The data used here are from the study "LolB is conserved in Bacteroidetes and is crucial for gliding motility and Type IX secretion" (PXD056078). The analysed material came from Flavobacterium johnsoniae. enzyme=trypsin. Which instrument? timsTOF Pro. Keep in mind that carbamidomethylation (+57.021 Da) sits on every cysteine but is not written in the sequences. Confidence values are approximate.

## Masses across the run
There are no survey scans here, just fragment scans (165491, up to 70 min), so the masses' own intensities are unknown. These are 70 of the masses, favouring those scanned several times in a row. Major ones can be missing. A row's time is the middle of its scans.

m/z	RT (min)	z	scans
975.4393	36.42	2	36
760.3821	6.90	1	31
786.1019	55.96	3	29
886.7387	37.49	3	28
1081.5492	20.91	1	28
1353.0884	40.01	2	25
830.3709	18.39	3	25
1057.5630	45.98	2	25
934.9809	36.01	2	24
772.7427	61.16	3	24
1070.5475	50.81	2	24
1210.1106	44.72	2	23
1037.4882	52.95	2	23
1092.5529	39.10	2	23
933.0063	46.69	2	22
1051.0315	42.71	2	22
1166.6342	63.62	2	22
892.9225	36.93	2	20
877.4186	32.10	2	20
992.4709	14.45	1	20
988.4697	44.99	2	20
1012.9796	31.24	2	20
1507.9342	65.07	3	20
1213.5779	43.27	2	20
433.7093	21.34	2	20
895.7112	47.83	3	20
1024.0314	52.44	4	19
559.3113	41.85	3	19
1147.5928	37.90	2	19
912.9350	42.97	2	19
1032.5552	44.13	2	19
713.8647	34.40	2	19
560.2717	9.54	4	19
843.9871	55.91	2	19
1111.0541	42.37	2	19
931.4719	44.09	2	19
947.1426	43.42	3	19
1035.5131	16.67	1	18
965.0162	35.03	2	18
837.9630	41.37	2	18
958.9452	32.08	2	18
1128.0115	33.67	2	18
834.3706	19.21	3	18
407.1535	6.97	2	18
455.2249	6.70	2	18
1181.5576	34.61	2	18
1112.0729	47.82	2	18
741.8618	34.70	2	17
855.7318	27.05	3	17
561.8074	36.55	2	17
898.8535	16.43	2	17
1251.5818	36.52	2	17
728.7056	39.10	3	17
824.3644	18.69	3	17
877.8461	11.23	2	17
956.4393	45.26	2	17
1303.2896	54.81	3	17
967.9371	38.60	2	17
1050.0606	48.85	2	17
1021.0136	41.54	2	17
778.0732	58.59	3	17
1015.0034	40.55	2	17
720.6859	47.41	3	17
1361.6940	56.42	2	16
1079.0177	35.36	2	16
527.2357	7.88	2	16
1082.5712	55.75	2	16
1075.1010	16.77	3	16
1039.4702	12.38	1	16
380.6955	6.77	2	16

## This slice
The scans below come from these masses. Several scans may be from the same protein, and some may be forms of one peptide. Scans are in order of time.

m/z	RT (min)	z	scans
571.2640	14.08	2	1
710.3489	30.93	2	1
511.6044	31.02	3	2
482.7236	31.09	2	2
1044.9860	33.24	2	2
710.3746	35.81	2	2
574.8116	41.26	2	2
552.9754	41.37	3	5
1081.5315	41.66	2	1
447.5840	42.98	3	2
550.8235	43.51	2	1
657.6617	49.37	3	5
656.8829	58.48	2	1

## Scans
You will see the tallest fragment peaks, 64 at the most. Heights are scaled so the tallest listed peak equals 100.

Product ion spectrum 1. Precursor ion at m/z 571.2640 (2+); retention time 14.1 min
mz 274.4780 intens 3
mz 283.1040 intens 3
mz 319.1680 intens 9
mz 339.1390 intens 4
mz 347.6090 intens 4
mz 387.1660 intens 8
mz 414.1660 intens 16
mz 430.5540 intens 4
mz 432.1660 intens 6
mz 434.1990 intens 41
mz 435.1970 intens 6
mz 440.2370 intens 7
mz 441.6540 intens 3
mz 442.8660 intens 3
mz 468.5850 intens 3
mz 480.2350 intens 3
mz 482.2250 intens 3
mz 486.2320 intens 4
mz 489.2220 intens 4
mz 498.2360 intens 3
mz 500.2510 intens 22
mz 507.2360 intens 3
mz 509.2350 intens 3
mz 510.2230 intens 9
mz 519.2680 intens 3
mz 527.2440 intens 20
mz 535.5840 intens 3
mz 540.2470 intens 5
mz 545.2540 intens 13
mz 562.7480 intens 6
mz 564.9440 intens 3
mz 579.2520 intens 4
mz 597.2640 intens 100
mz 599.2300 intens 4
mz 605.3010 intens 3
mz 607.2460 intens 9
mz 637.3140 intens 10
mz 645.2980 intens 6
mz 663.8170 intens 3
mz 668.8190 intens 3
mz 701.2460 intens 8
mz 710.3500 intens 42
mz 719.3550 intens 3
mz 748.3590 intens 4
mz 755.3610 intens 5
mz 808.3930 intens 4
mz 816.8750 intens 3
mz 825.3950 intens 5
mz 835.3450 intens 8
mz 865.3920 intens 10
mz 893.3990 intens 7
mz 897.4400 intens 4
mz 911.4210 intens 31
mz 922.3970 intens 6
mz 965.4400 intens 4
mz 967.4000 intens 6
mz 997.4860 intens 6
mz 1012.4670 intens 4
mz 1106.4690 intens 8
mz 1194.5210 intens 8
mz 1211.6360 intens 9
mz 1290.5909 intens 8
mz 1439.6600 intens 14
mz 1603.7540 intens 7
Best hit: ETSNIYDGSR
Confidence: 99%
Could also be: n/a
Source protein: Urocanate hydratase (hutU, A5FIN3)
Peak labels:
319.1680: y3
414.1660: b4-H2O
432.1660: b4
434.1990: y4
527.2440: b5-H2O
545.2540: b5
562.7480: precursor-NH3++
579.2520: y5-H2O
597.2640: y5
710.3500: y6
893.3990: y8-H2O
911.4210: y8
967.4000: b9
1012.4670: y9

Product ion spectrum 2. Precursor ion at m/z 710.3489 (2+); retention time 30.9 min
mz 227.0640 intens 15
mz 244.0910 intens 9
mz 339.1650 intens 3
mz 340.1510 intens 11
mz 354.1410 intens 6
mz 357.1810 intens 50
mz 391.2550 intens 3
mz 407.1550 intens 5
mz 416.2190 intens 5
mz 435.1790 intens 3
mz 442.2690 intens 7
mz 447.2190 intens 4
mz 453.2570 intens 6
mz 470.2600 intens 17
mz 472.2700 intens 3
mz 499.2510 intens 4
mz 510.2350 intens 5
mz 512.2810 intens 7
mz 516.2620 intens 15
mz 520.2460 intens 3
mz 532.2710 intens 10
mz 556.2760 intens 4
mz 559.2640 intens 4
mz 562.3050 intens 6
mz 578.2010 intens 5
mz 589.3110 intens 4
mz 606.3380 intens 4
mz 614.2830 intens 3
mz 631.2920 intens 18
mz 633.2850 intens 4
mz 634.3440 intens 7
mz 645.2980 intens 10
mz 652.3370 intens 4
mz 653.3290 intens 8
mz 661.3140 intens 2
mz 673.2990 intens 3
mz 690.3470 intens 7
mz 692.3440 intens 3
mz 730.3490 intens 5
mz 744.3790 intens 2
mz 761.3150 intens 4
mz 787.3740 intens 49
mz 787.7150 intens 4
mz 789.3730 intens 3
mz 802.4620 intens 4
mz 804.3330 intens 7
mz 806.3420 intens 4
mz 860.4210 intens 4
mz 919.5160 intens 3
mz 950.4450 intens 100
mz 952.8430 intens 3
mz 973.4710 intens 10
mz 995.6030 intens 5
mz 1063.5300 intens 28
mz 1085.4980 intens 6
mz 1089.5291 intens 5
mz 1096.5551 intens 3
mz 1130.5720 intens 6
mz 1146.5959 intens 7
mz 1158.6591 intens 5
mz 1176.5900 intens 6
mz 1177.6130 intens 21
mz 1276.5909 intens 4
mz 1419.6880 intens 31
Best hit: DQLIYGVDTHMK
Confidence: 99%
Could also be: n/a
Source protein: Sterol desaturase/sphingolipid hydroxylase, fatty acid hydroxylase superfamily (SAMN05444388_105109, A0A1M5NS54)
Peak labels:
227.0640: b2-NH3
244.0910: b2
339.1650: b3-H2O
340.1510: b3-NH3
354.1410: DTH internal
357.1810: b3
442.2690: a4
470.2600: b4
516.2620: y4
532.2710: y9++
631.2920: y5
690.3470: b6
730.3490: y6
787.3740: y7
950.4450: y8
1063.5300: y9
1176.5900: y10

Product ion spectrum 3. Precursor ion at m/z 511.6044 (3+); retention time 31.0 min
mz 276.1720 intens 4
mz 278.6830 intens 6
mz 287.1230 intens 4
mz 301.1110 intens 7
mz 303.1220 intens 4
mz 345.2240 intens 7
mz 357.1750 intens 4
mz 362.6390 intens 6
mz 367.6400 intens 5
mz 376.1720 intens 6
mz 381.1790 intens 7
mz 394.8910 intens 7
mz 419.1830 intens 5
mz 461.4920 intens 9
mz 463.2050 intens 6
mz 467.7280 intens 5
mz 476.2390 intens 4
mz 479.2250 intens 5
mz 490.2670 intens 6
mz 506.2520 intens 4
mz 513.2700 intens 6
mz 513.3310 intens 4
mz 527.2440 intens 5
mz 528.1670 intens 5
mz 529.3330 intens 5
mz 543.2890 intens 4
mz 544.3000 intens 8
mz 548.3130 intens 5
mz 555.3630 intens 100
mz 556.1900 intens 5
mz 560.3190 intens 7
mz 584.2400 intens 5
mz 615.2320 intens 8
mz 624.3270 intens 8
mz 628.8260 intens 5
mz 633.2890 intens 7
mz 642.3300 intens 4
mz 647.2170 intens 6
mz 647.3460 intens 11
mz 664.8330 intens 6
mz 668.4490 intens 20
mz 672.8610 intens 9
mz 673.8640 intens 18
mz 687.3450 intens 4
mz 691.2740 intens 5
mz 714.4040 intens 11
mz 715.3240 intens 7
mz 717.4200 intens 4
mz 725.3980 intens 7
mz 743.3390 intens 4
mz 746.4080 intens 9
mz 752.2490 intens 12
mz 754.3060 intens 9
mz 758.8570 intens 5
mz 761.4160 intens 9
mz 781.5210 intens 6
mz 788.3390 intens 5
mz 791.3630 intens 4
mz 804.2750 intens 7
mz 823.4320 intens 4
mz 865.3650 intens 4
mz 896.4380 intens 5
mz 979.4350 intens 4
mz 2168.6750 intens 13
Best hit: WVCTSGKPEDLLK
Confidence: 90%
Could also be: n/a
Source protein: Urocanate hydratase (hutU, A5FIN3)
Peak labels:
544.3000: y10++
624.3270: y11++
673.8640: y12++
691.2740: b6
714.4040: y6

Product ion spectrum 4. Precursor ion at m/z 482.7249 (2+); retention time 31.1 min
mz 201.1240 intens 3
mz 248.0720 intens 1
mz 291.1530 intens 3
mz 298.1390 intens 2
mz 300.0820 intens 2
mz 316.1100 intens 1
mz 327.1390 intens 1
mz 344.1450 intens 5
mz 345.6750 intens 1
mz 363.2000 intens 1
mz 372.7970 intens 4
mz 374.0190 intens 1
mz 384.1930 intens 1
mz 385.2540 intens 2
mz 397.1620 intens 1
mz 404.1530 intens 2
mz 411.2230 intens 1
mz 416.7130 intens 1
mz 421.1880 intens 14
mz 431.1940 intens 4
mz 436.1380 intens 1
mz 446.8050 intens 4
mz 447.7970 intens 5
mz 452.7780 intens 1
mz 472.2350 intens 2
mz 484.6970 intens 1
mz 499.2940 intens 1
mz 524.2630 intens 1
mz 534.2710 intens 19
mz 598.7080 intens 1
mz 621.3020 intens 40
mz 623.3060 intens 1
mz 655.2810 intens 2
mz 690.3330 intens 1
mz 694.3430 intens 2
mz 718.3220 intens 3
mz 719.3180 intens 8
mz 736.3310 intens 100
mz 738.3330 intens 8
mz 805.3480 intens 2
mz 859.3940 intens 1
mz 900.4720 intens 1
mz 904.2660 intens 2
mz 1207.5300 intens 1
Best hit: DIDSLMDR
Confidence: 99%
Could also be: n/a
Source protein: Protoheme IX farnesyltransferase (ctaB, A5FJD0)
Peak labels:
201.1240: a2
344.1450: b3
421.1880: y3
534.2710: y4
621.3020: y5
718.3220: y6-H2O
736.3310: y6

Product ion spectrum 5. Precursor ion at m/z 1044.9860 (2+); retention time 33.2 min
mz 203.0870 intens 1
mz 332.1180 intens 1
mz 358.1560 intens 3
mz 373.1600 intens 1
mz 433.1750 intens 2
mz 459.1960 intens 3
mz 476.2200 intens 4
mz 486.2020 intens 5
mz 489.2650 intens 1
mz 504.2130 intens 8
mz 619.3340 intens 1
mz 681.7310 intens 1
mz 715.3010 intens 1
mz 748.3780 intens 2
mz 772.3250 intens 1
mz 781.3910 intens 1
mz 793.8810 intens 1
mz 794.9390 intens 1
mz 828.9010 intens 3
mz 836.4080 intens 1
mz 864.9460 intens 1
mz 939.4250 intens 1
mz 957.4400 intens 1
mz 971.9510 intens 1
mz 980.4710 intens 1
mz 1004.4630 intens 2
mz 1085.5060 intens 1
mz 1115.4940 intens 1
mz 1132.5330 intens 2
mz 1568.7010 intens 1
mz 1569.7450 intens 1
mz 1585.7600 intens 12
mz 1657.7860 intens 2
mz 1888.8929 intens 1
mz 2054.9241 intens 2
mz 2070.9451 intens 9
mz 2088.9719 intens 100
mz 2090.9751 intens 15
Best hit: MAETAPNEIQQQMQDNIK
Confidence: 90%
Could also be: n/a
Source protein: Urocanate hydratase (hutU, A5FIN3)
Peak labels:
203.0870: b2
433.1750: b4
476.2200: a5
486.2020: b5-H2O
489.2650: y4
504.2130: b5
715.3010: b7
748.3780: y6
828.9010: y14++
939.4250: b9-H2O
957.4400: b9
1004.4630: y8
1085.5060: b10
1115.4940: y9-NH3
1132.5330: y9
1585.7600: y13
2088.9719: precursor

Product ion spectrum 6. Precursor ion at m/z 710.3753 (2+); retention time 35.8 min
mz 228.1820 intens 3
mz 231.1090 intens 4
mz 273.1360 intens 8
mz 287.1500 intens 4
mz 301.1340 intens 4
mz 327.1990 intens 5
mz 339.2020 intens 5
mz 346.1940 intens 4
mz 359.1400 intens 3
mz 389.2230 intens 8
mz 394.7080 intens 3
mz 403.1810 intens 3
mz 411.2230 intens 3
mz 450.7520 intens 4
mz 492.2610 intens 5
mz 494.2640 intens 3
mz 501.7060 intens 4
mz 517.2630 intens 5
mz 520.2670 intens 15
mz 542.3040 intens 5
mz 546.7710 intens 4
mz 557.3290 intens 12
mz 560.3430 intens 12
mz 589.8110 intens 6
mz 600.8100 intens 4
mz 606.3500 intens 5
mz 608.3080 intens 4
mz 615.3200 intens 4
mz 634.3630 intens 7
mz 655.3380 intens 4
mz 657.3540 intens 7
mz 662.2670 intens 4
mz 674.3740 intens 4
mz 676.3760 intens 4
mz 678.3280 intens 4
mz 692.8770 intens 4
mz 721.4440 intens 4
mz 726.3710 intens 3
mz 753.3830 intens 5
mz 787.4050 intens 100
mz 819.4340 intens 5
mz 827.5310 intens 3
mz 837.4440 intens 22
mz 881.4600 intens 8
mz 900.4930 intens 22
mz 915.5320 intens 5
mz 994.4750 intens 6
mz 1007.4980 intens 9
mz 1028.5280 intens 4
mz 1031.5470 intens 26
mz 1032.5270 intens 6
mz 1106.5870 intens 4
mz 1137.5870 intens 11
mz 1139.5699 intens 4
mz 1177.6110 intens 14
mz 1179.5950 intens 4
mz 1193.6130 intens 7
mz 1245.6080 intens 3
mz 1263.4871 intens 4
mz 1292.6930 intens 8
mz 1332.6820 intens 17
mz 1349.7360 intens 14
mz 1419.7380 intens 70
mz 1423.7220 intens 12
Best hit: AGIFMLPTGNKDR
Confidence: 90%
Could also be: n/a
Source protein: Protoheme IX farnesyltransferase (ctaB, A5FJD0)
Peak labels:
389.2230: b4
450.7520: y8++
520.2670: b5
589.8110: y10++
787.4050: y7
900.4930: y8
1031.5470: y9
1245.6080: b12

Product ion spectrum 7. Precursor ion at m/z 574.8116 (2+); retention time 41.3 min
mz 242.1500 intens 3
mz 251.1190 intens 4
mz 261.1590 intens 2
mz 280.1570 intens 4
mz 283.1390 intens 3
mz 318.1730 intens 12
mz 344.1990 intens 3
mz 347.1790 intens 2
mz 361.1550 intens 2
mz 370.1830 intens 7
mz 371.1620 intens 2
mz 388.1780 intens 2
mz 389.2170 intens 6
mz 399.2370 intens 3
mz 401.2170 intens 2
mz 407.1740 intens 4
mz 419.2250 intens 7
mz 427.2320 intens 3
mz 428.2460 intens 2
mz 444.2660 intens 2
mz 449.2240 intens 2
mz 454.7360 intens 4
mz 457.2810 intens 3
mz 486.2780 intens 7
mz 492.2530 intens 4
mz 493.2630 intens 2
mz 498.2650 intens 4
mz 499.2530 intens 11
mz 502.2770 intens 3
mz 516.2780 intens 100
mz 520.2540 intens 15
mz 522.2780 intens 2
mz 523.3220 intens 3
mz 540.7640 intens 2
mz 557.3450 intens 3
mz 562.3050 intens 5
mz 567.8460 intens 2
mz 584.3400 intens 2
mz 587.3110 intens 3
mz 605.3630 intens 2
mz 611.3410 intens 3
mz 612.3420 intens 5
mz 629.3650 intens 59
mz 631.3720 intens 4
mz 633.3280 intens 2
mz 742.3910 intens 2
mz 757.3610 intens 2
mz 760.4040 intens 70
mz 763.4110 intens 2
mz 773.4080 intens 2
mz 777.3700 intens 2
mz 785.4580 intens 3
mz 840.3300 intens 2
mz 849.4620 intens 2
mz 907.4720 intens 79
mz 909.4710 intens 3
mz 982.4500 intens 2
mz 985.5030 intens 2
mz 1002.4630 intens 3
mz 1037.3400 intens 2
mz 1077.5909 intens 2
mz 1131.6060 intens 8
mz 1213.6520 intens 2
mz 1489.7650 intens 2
Compared with scan 6, this peptide measures about 271.13 Da lighter. Shared peaks include that scan's b4 and b5. Shifted by that mass: that scan's y7 to 516.2780 (y5 here), y8 to 629.3650 (y6 here), y9 to 760.4040 (y7 here).
Best hit: AGIFMLPTGNK
Confidence: 99%
Could also be: n/a
Source protein: Protoheme IX farnesyltransferase (ctaB, A5FJD0)
Peak labels:
242.1500: b3
261.1590: y2
318.1730: y3
389.2170: b4
401.2170: y4-H2O
419.2250: y4
449.2240: GIFM internal
498.2650: y5-H2O
499.2530: y5-NH3
502.2770: y9-NH3++
516.2780: y5
520.2540: b5
611.3410: y6-H2O
612.3420: y6-NH3
629.3650: y6
742.3910: y7-H2O
760.4040: y7
907.4720: y8
1077.5909: y10

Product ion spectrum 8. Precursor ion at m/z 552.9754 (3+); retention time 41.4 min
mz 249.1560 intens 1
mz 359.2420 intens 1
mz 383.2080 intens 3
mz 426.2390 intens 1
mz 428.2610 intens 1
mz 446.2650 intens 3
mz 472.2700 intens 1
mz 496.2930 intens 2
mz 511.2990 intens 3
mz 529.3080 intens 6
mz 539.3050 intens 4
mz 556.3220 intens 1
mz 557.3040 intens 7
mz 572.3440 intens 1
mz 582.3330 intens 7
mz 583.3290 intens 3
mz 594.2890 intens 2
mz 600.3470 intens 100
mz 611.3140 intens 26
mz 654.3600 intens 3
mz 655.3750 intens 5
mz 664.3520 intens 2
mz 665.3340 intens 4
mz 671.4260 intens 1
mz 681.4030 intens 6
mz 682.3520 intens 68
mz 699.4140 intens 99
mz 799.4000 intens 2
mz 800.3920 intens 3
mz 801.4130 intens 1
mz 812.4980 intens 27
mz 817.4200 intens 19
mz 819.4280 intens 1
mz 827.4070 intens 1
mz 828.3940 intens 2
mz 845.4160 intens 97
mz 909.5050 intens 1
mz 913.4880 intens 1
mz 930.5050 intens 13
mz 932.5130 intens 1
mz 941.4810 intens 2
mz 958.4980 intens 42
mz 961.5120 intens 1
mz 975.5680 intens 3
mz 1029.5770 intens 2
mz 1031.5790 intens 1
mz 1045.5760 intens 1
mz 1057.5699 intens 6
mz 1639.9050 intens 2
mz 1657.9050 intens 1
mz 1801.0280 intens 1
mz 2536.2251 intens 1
Best hit: TGIISNLKTGNYTFK
Confidence: 35%
Could also be: n/a
Source protein: PA14 domain-containing protein (BKM63_05205, A0A1J7CNH9), if the peptide is right
Peak labels:
472.2700: b5
681.4030: b7-H2O
682.3520: b13++
699.4140: b7
941.4810: y8-NH3
958.4980: y8

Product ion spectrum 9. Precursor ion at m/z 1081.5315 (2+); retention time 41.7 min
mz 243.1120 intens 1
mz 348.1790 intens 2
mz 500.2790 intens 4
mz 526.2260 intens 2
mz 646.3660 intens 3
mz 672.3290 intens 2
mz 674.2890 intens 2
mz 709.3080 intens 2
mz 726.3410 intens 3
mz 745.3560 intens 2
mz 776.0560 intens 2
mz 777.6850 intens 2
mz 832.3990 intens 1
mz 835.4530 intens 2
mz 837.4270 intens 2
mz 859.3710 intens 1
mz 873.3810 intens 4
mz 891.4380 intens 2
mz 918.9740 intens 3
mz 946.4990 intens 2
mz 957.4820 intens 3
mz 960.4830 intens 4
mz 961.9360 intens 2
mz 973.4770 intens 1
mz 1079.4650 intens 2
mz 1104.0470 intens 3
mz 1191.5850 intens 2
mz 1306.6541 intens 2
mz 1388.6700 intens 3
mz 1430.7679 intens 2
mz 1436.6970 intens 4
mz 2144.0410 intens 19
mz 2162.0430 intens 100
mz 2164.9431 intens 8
Best hit: QNPEGSLFVTSGLGGMSGAQPK
Confidence: 60%
Could also be: n/a
Source protein: Urocanate hydratase (hutU, A5FIN3), if the peptide is right
Peak labels:
243.1120: b2
500.2790: y5
526.2260: b5
709.3080: b7-NH3
726.3410: b7
832.3990: y9
960.4830: y20++
2162.0430: precursor

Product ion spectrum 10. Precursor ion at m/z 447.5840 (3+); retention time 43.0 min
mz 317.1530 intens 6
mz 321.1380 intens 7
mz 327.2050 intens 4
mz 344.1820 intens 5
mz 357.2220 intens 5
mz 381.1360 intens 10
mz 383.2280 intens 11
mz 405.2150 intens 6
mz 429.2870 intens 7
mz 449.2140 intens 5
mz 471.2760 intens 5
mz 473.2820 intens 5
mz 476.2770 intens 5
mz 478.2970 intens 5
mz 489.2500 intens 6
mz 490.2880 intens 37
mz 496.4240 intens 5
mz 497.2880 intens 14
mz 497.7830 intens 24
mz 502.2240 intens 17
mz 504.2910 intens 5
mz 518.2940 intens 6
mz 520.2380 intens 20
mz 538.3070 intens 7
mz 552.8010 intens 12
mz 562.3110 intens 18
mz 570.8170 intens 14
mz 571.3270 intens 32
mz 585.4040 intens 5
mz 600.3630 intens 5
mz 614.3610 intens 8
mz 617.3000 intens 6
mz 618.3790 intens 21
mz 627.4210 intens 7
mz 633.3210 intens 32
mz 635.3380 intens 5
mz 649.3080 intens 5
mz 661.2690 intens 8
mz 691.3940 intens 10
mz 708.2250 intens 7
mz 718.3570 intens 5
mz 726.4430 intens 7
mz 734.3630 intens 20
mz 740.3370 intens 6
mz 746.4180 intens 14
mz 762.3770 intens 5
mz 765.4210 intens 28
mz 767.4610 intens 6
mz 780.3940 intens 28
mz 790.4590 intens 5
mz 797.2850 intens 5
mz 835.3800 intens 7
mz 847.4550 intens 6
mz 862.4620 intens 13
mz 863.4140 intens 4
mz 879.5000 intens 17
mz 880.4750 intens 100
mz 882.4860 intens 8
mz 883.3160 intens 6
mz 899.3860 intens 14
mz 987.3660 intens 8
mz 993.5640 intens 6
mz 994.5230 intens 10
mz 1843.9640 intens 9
Best hit: SIFLDFKEITK
Confidence: 99%
Could also be: n/a
Source protein: Protoheme IX farnesyltransferase (ctaB, A5FJD0)
Peak labels:
344.1820: EIT internal
383.2280: y6++
405.2150: FKE internal
490.2880: y4
497.2880: y8++
518.2940: FKEI internal
520.2380: DFKE internal
562.3110: y9-NH3++
570.8170: y9++
600.3630: y5-H2O
618.3790: y5
862.4620: y7-H2O
880.4750: y7
993.5640: y8

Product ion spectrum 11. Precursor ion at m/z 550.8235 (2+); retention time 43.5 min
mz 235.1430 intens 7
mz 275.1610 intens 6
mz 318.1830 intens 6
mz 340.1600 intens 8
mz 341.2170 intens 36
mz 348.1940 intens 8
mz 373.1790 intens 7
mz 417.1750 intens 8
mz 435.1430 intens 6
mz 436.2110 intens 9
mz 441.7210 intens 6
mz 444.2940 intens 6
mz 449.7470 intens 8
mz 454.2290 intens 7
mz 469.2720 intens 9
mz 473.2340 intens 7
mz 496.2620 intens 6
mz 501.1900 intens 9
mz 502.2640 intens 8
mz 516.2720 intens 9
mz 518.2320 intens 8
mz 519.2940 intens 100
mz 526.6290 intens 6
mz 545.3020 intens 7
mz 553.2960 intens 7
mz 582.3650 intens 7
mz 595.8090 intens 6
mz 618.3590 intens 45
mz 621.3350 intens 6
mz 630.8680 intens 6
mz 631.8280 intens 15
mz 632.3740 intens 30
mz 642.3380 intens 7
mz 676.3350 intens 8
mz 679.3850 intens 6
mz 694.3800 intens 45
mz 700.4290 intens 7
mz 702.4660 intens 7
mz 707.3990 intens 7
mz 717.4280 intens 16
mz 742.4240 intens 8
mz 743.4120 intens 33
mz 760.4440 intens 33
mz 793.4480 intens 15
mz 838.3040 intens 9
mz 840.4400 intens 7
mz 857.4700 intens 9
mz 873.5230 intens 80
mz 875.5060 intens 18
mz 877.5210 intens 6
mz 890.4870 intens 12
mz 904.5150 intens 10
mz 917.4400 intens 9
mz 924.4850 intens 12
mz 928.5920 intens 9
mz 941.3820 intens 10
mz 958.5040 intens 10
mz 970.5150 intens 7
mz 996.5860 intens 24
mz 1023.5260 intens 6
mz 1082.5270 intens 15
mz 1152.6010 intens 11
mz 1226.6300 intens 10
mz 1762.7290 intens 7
Best hit: NLLQIPFQK
Confidence: 95%
Could also be: n/a
Source protein: Sterol desaturase/sphingolipid hydroxylase, fatty acid hydroxylase superfamily (SAMN05444388_105109, A0A1M5NS54)
Peak labels:
341.2170: b3
469.2720: b4
502.2640: y4-NH3
519.2940: y4
582.3650: b5
632.3740: y5
743.4120: y6-NH3
760.4440: y6
873.5230: y7

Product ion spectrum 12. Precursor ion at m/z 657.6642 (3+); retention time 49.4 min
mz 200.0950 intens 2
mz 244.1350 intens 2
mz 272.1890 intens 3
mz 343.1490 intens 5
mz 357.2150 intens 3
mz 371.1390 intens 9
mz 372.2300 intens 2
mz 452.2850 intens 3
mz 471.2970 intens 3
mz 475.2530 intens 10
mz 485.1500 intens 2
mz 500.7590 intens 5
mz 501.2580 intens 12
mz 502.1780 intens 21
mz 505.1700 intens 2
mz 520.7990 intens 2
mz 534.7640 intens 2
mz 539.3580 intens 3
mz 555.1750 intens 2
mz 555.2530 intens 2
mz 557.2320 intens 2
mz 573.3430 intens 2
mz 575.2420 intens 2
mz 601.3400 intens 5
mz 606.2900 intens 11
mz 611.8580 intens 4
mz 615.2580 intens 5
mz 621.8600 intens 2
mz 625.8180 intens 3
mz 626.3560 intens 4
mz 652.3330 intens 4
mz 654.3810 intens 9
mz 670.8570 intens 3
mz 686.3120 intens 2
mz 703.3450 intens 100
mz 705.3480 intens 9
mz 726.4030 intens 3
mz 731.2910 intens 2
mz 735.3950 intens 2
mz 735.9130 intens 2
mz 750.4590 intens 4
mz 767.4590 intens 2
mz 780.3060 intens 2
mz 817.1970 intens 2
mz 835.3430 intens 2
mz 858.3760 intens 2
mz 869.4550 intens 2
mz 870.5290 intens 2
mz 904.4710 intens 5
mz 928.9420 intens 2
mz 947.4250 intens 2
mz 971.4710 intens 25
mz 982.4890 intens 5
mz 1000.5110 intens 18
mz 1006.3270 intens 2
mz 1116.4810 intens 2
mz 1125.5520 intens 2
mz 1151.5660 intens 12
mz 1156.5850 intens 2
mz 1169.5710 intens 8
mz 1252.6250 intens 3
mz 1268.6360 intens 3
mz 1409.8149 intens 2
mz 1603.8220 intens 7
Best hit: TTTVAGIYNFTVAGDDGIR
Confidence: 60%
Could also be: n/a
Source protein: PA14 domain-containing protein (BKM63_05205, A0A1J7CNH9), if the peptide is right
Peak labels:
626.3560: b7-H2O
686.3120: y7-NH3
703.3450: y7
1151.5660: b11-H2O
1169.5710: b11
1268.6360: b12

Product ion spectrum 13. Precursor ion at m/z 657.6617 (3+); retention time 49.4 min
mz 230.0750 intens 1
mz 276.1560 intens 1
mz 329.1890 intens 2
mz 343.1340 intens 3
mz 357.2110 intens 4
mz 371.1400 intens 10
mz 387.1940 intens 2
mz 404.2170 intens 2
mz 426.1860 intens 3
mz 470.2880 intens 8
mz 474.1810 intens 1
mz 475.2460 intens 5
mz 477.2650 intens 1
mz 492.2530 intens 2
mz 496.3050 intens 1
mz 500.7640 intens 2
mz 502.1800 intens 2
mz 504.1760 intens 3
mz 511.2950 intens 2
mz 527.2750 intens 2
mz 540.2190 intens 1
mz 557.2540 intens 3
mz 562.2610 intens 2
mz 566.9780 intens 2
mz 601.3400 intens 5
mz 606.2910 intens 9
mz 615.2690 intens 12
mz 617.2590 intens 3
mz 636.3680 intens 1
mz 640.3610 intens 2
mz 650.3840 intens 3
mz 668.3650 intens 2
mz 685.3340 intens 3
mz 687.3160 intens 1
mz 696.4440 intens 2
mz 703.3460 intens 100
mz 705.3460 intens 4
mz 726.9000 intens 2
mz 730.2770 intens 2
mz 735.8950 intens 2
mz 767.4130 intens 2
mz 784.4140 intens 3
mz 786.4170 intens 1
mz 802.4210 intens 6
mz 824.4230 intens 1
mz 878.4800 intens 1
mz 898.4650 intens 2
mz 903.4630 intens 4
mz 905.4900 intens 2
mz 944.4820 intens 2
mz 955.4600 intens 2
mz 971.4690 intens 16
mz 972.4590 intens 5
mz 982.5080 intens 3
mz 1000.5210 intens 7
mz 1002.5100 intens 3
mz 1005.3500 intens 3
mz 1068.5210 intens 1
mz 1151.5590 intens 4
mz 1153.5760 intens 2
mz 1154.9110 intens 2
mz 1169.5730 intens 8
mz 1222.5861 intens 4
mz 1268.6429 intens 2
Best hit: TTTVAGIYNFTVAGDDGIR
Confidence: 60%
Could also be: n/a
Source protein: PA14 domain-containing protein (BKM63_05205, A0A1J7CNH9), if the peptide is right
Peak labels:
276.1560: a3
615.2690: y6-NH3
685.3340: y7-H2O
703.3460: y7
802.4210: y8
903.4630: y9
1068.5210: b10
1151.5590: b11-H2O
1169.5730: b11
1268.6429: b12

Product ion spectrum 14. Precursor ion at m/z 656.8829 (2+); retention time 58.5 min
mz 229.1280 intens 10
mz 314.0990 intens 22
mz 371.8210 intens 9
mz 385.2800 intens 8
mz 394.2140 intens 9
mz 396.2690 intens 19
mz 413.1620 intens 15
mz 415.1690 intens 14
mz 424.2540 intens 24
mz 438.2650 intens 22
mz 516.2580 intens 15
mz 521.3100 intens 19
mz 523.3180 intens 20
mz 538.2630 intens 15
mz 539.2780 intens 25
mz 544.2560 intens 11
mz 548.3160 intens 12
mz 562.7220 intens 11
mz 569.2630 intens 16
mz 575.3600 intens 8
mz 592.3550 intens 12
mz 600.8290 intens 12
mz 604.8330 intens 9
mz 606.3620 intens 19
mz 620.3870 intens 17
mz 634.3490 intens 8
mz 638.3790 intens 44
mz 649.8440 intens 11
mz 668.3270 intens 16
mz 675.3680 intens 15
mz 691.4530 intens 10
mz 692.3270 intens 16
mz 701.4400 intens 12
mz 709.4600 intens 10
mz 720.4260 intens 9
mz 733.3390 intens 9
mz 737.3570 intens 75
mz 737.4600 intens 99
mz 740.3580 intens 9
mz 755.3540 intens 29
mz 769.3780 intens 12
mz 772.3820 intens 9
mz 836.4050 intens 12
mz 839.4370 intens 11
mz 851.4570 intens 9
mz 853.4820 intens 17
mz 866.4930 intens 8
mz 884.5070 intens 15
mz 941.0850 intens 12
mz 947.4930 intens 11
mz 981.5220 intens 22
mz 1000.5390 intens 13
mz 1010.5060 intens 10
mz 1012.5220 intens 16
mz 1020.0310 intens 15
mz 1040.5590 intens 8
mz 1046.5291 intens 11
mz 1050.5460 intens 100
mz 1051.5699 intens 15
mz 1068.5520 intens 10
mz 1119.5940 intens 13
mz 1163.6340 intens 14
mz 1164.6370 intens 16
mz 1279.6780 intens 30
Best hit: VTLPNLVDESLL
Confidence: 90%
Could also be: n/a
Source protein: Urocanate hydratase (hutU, A5FIN3)
Peak labels:
424.2540: PNLV internal
539.2780: PNLVD internal
620.3870: b6-H2O
638.3790: b6
668.3270: PNLVDE internal
675.3680: y6
709.4600: a7
720.4260: b7-NH3
737.4600: b7
981.5220: b9
1040.5590: a10
1050.5460: b10-H2O
1068.5520: b10
1163.6340: b11-H2O
1164.6370: b11-NH3

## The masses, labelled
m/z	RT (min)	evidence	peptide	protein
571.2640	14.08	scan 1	ETSNIYDGSR	hutU
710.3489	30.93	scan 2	DQLIYGVDTHMK	Sterol desaturase/sphingolipid hydroxylase, fatty acid hydroxylase superfamily (A0A1M5NS54)
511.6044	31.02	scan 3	WVCTSGKPEDLLK	hutU
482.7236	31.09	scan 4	DIDSLMDR	ctaB
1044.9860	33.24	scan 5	MAETAPNEIQQQMQDNIK	hutU
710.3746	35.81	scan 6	AGIFMLPTGNKDR	ctaB
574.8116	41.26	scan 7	AGIFMLPTGNK	ctaB
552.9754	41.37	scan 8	TGIISNLKTGNYTFK (only a guess)	PA14 domain-containing protein (A0A1J7CNH9), if the peptide is right
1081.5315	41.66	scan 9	QNPEGSLFVTSGLGGMSGAQPK (uncertain)	hutU, if the peptide is right
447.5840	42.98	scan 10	SIFLDFKEITK	ctaB
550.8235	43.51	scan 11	NLLQIPFQK	Sterol desaturase/sphingolipid hydroxylase, fatty acid hydroxylase superfamily (A0A1M5NS54)
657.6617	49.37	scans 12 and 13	TTTVAGIYNFTVAGDDGIR (uncertain)	PA14 domain-containing protein (A0A1J7CNH9), if the peptide is right
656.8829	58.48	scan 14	VTLPNLVDESLL	hutU

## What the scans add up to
- Scans 1, 3, 5 and 14: 4 peptides of Urocanate hydratase (hutU, A5FIN3). These scans cover residues 442-454, 466-483, 546-555 and 647-658 of its 658 residues. Scan 9 may belong here too.
- Scans 2 and 11: 2 peptides of Sterol desaturase/sphingolipid hydroxylase, fatty acid hydroxylase superfamily (SAMN05444388_105109, A0A1M5NS54). These scans cover residues 240-251 and 260-268 of its 278 residues.
- Scans 4, 6, 7 and 10: 4 peptides of Protoheme IX farnesyltransferase (ctaB, A5FJD0). These scans cover residues 12-22, 76-83 and 202-214 of its 300 residues.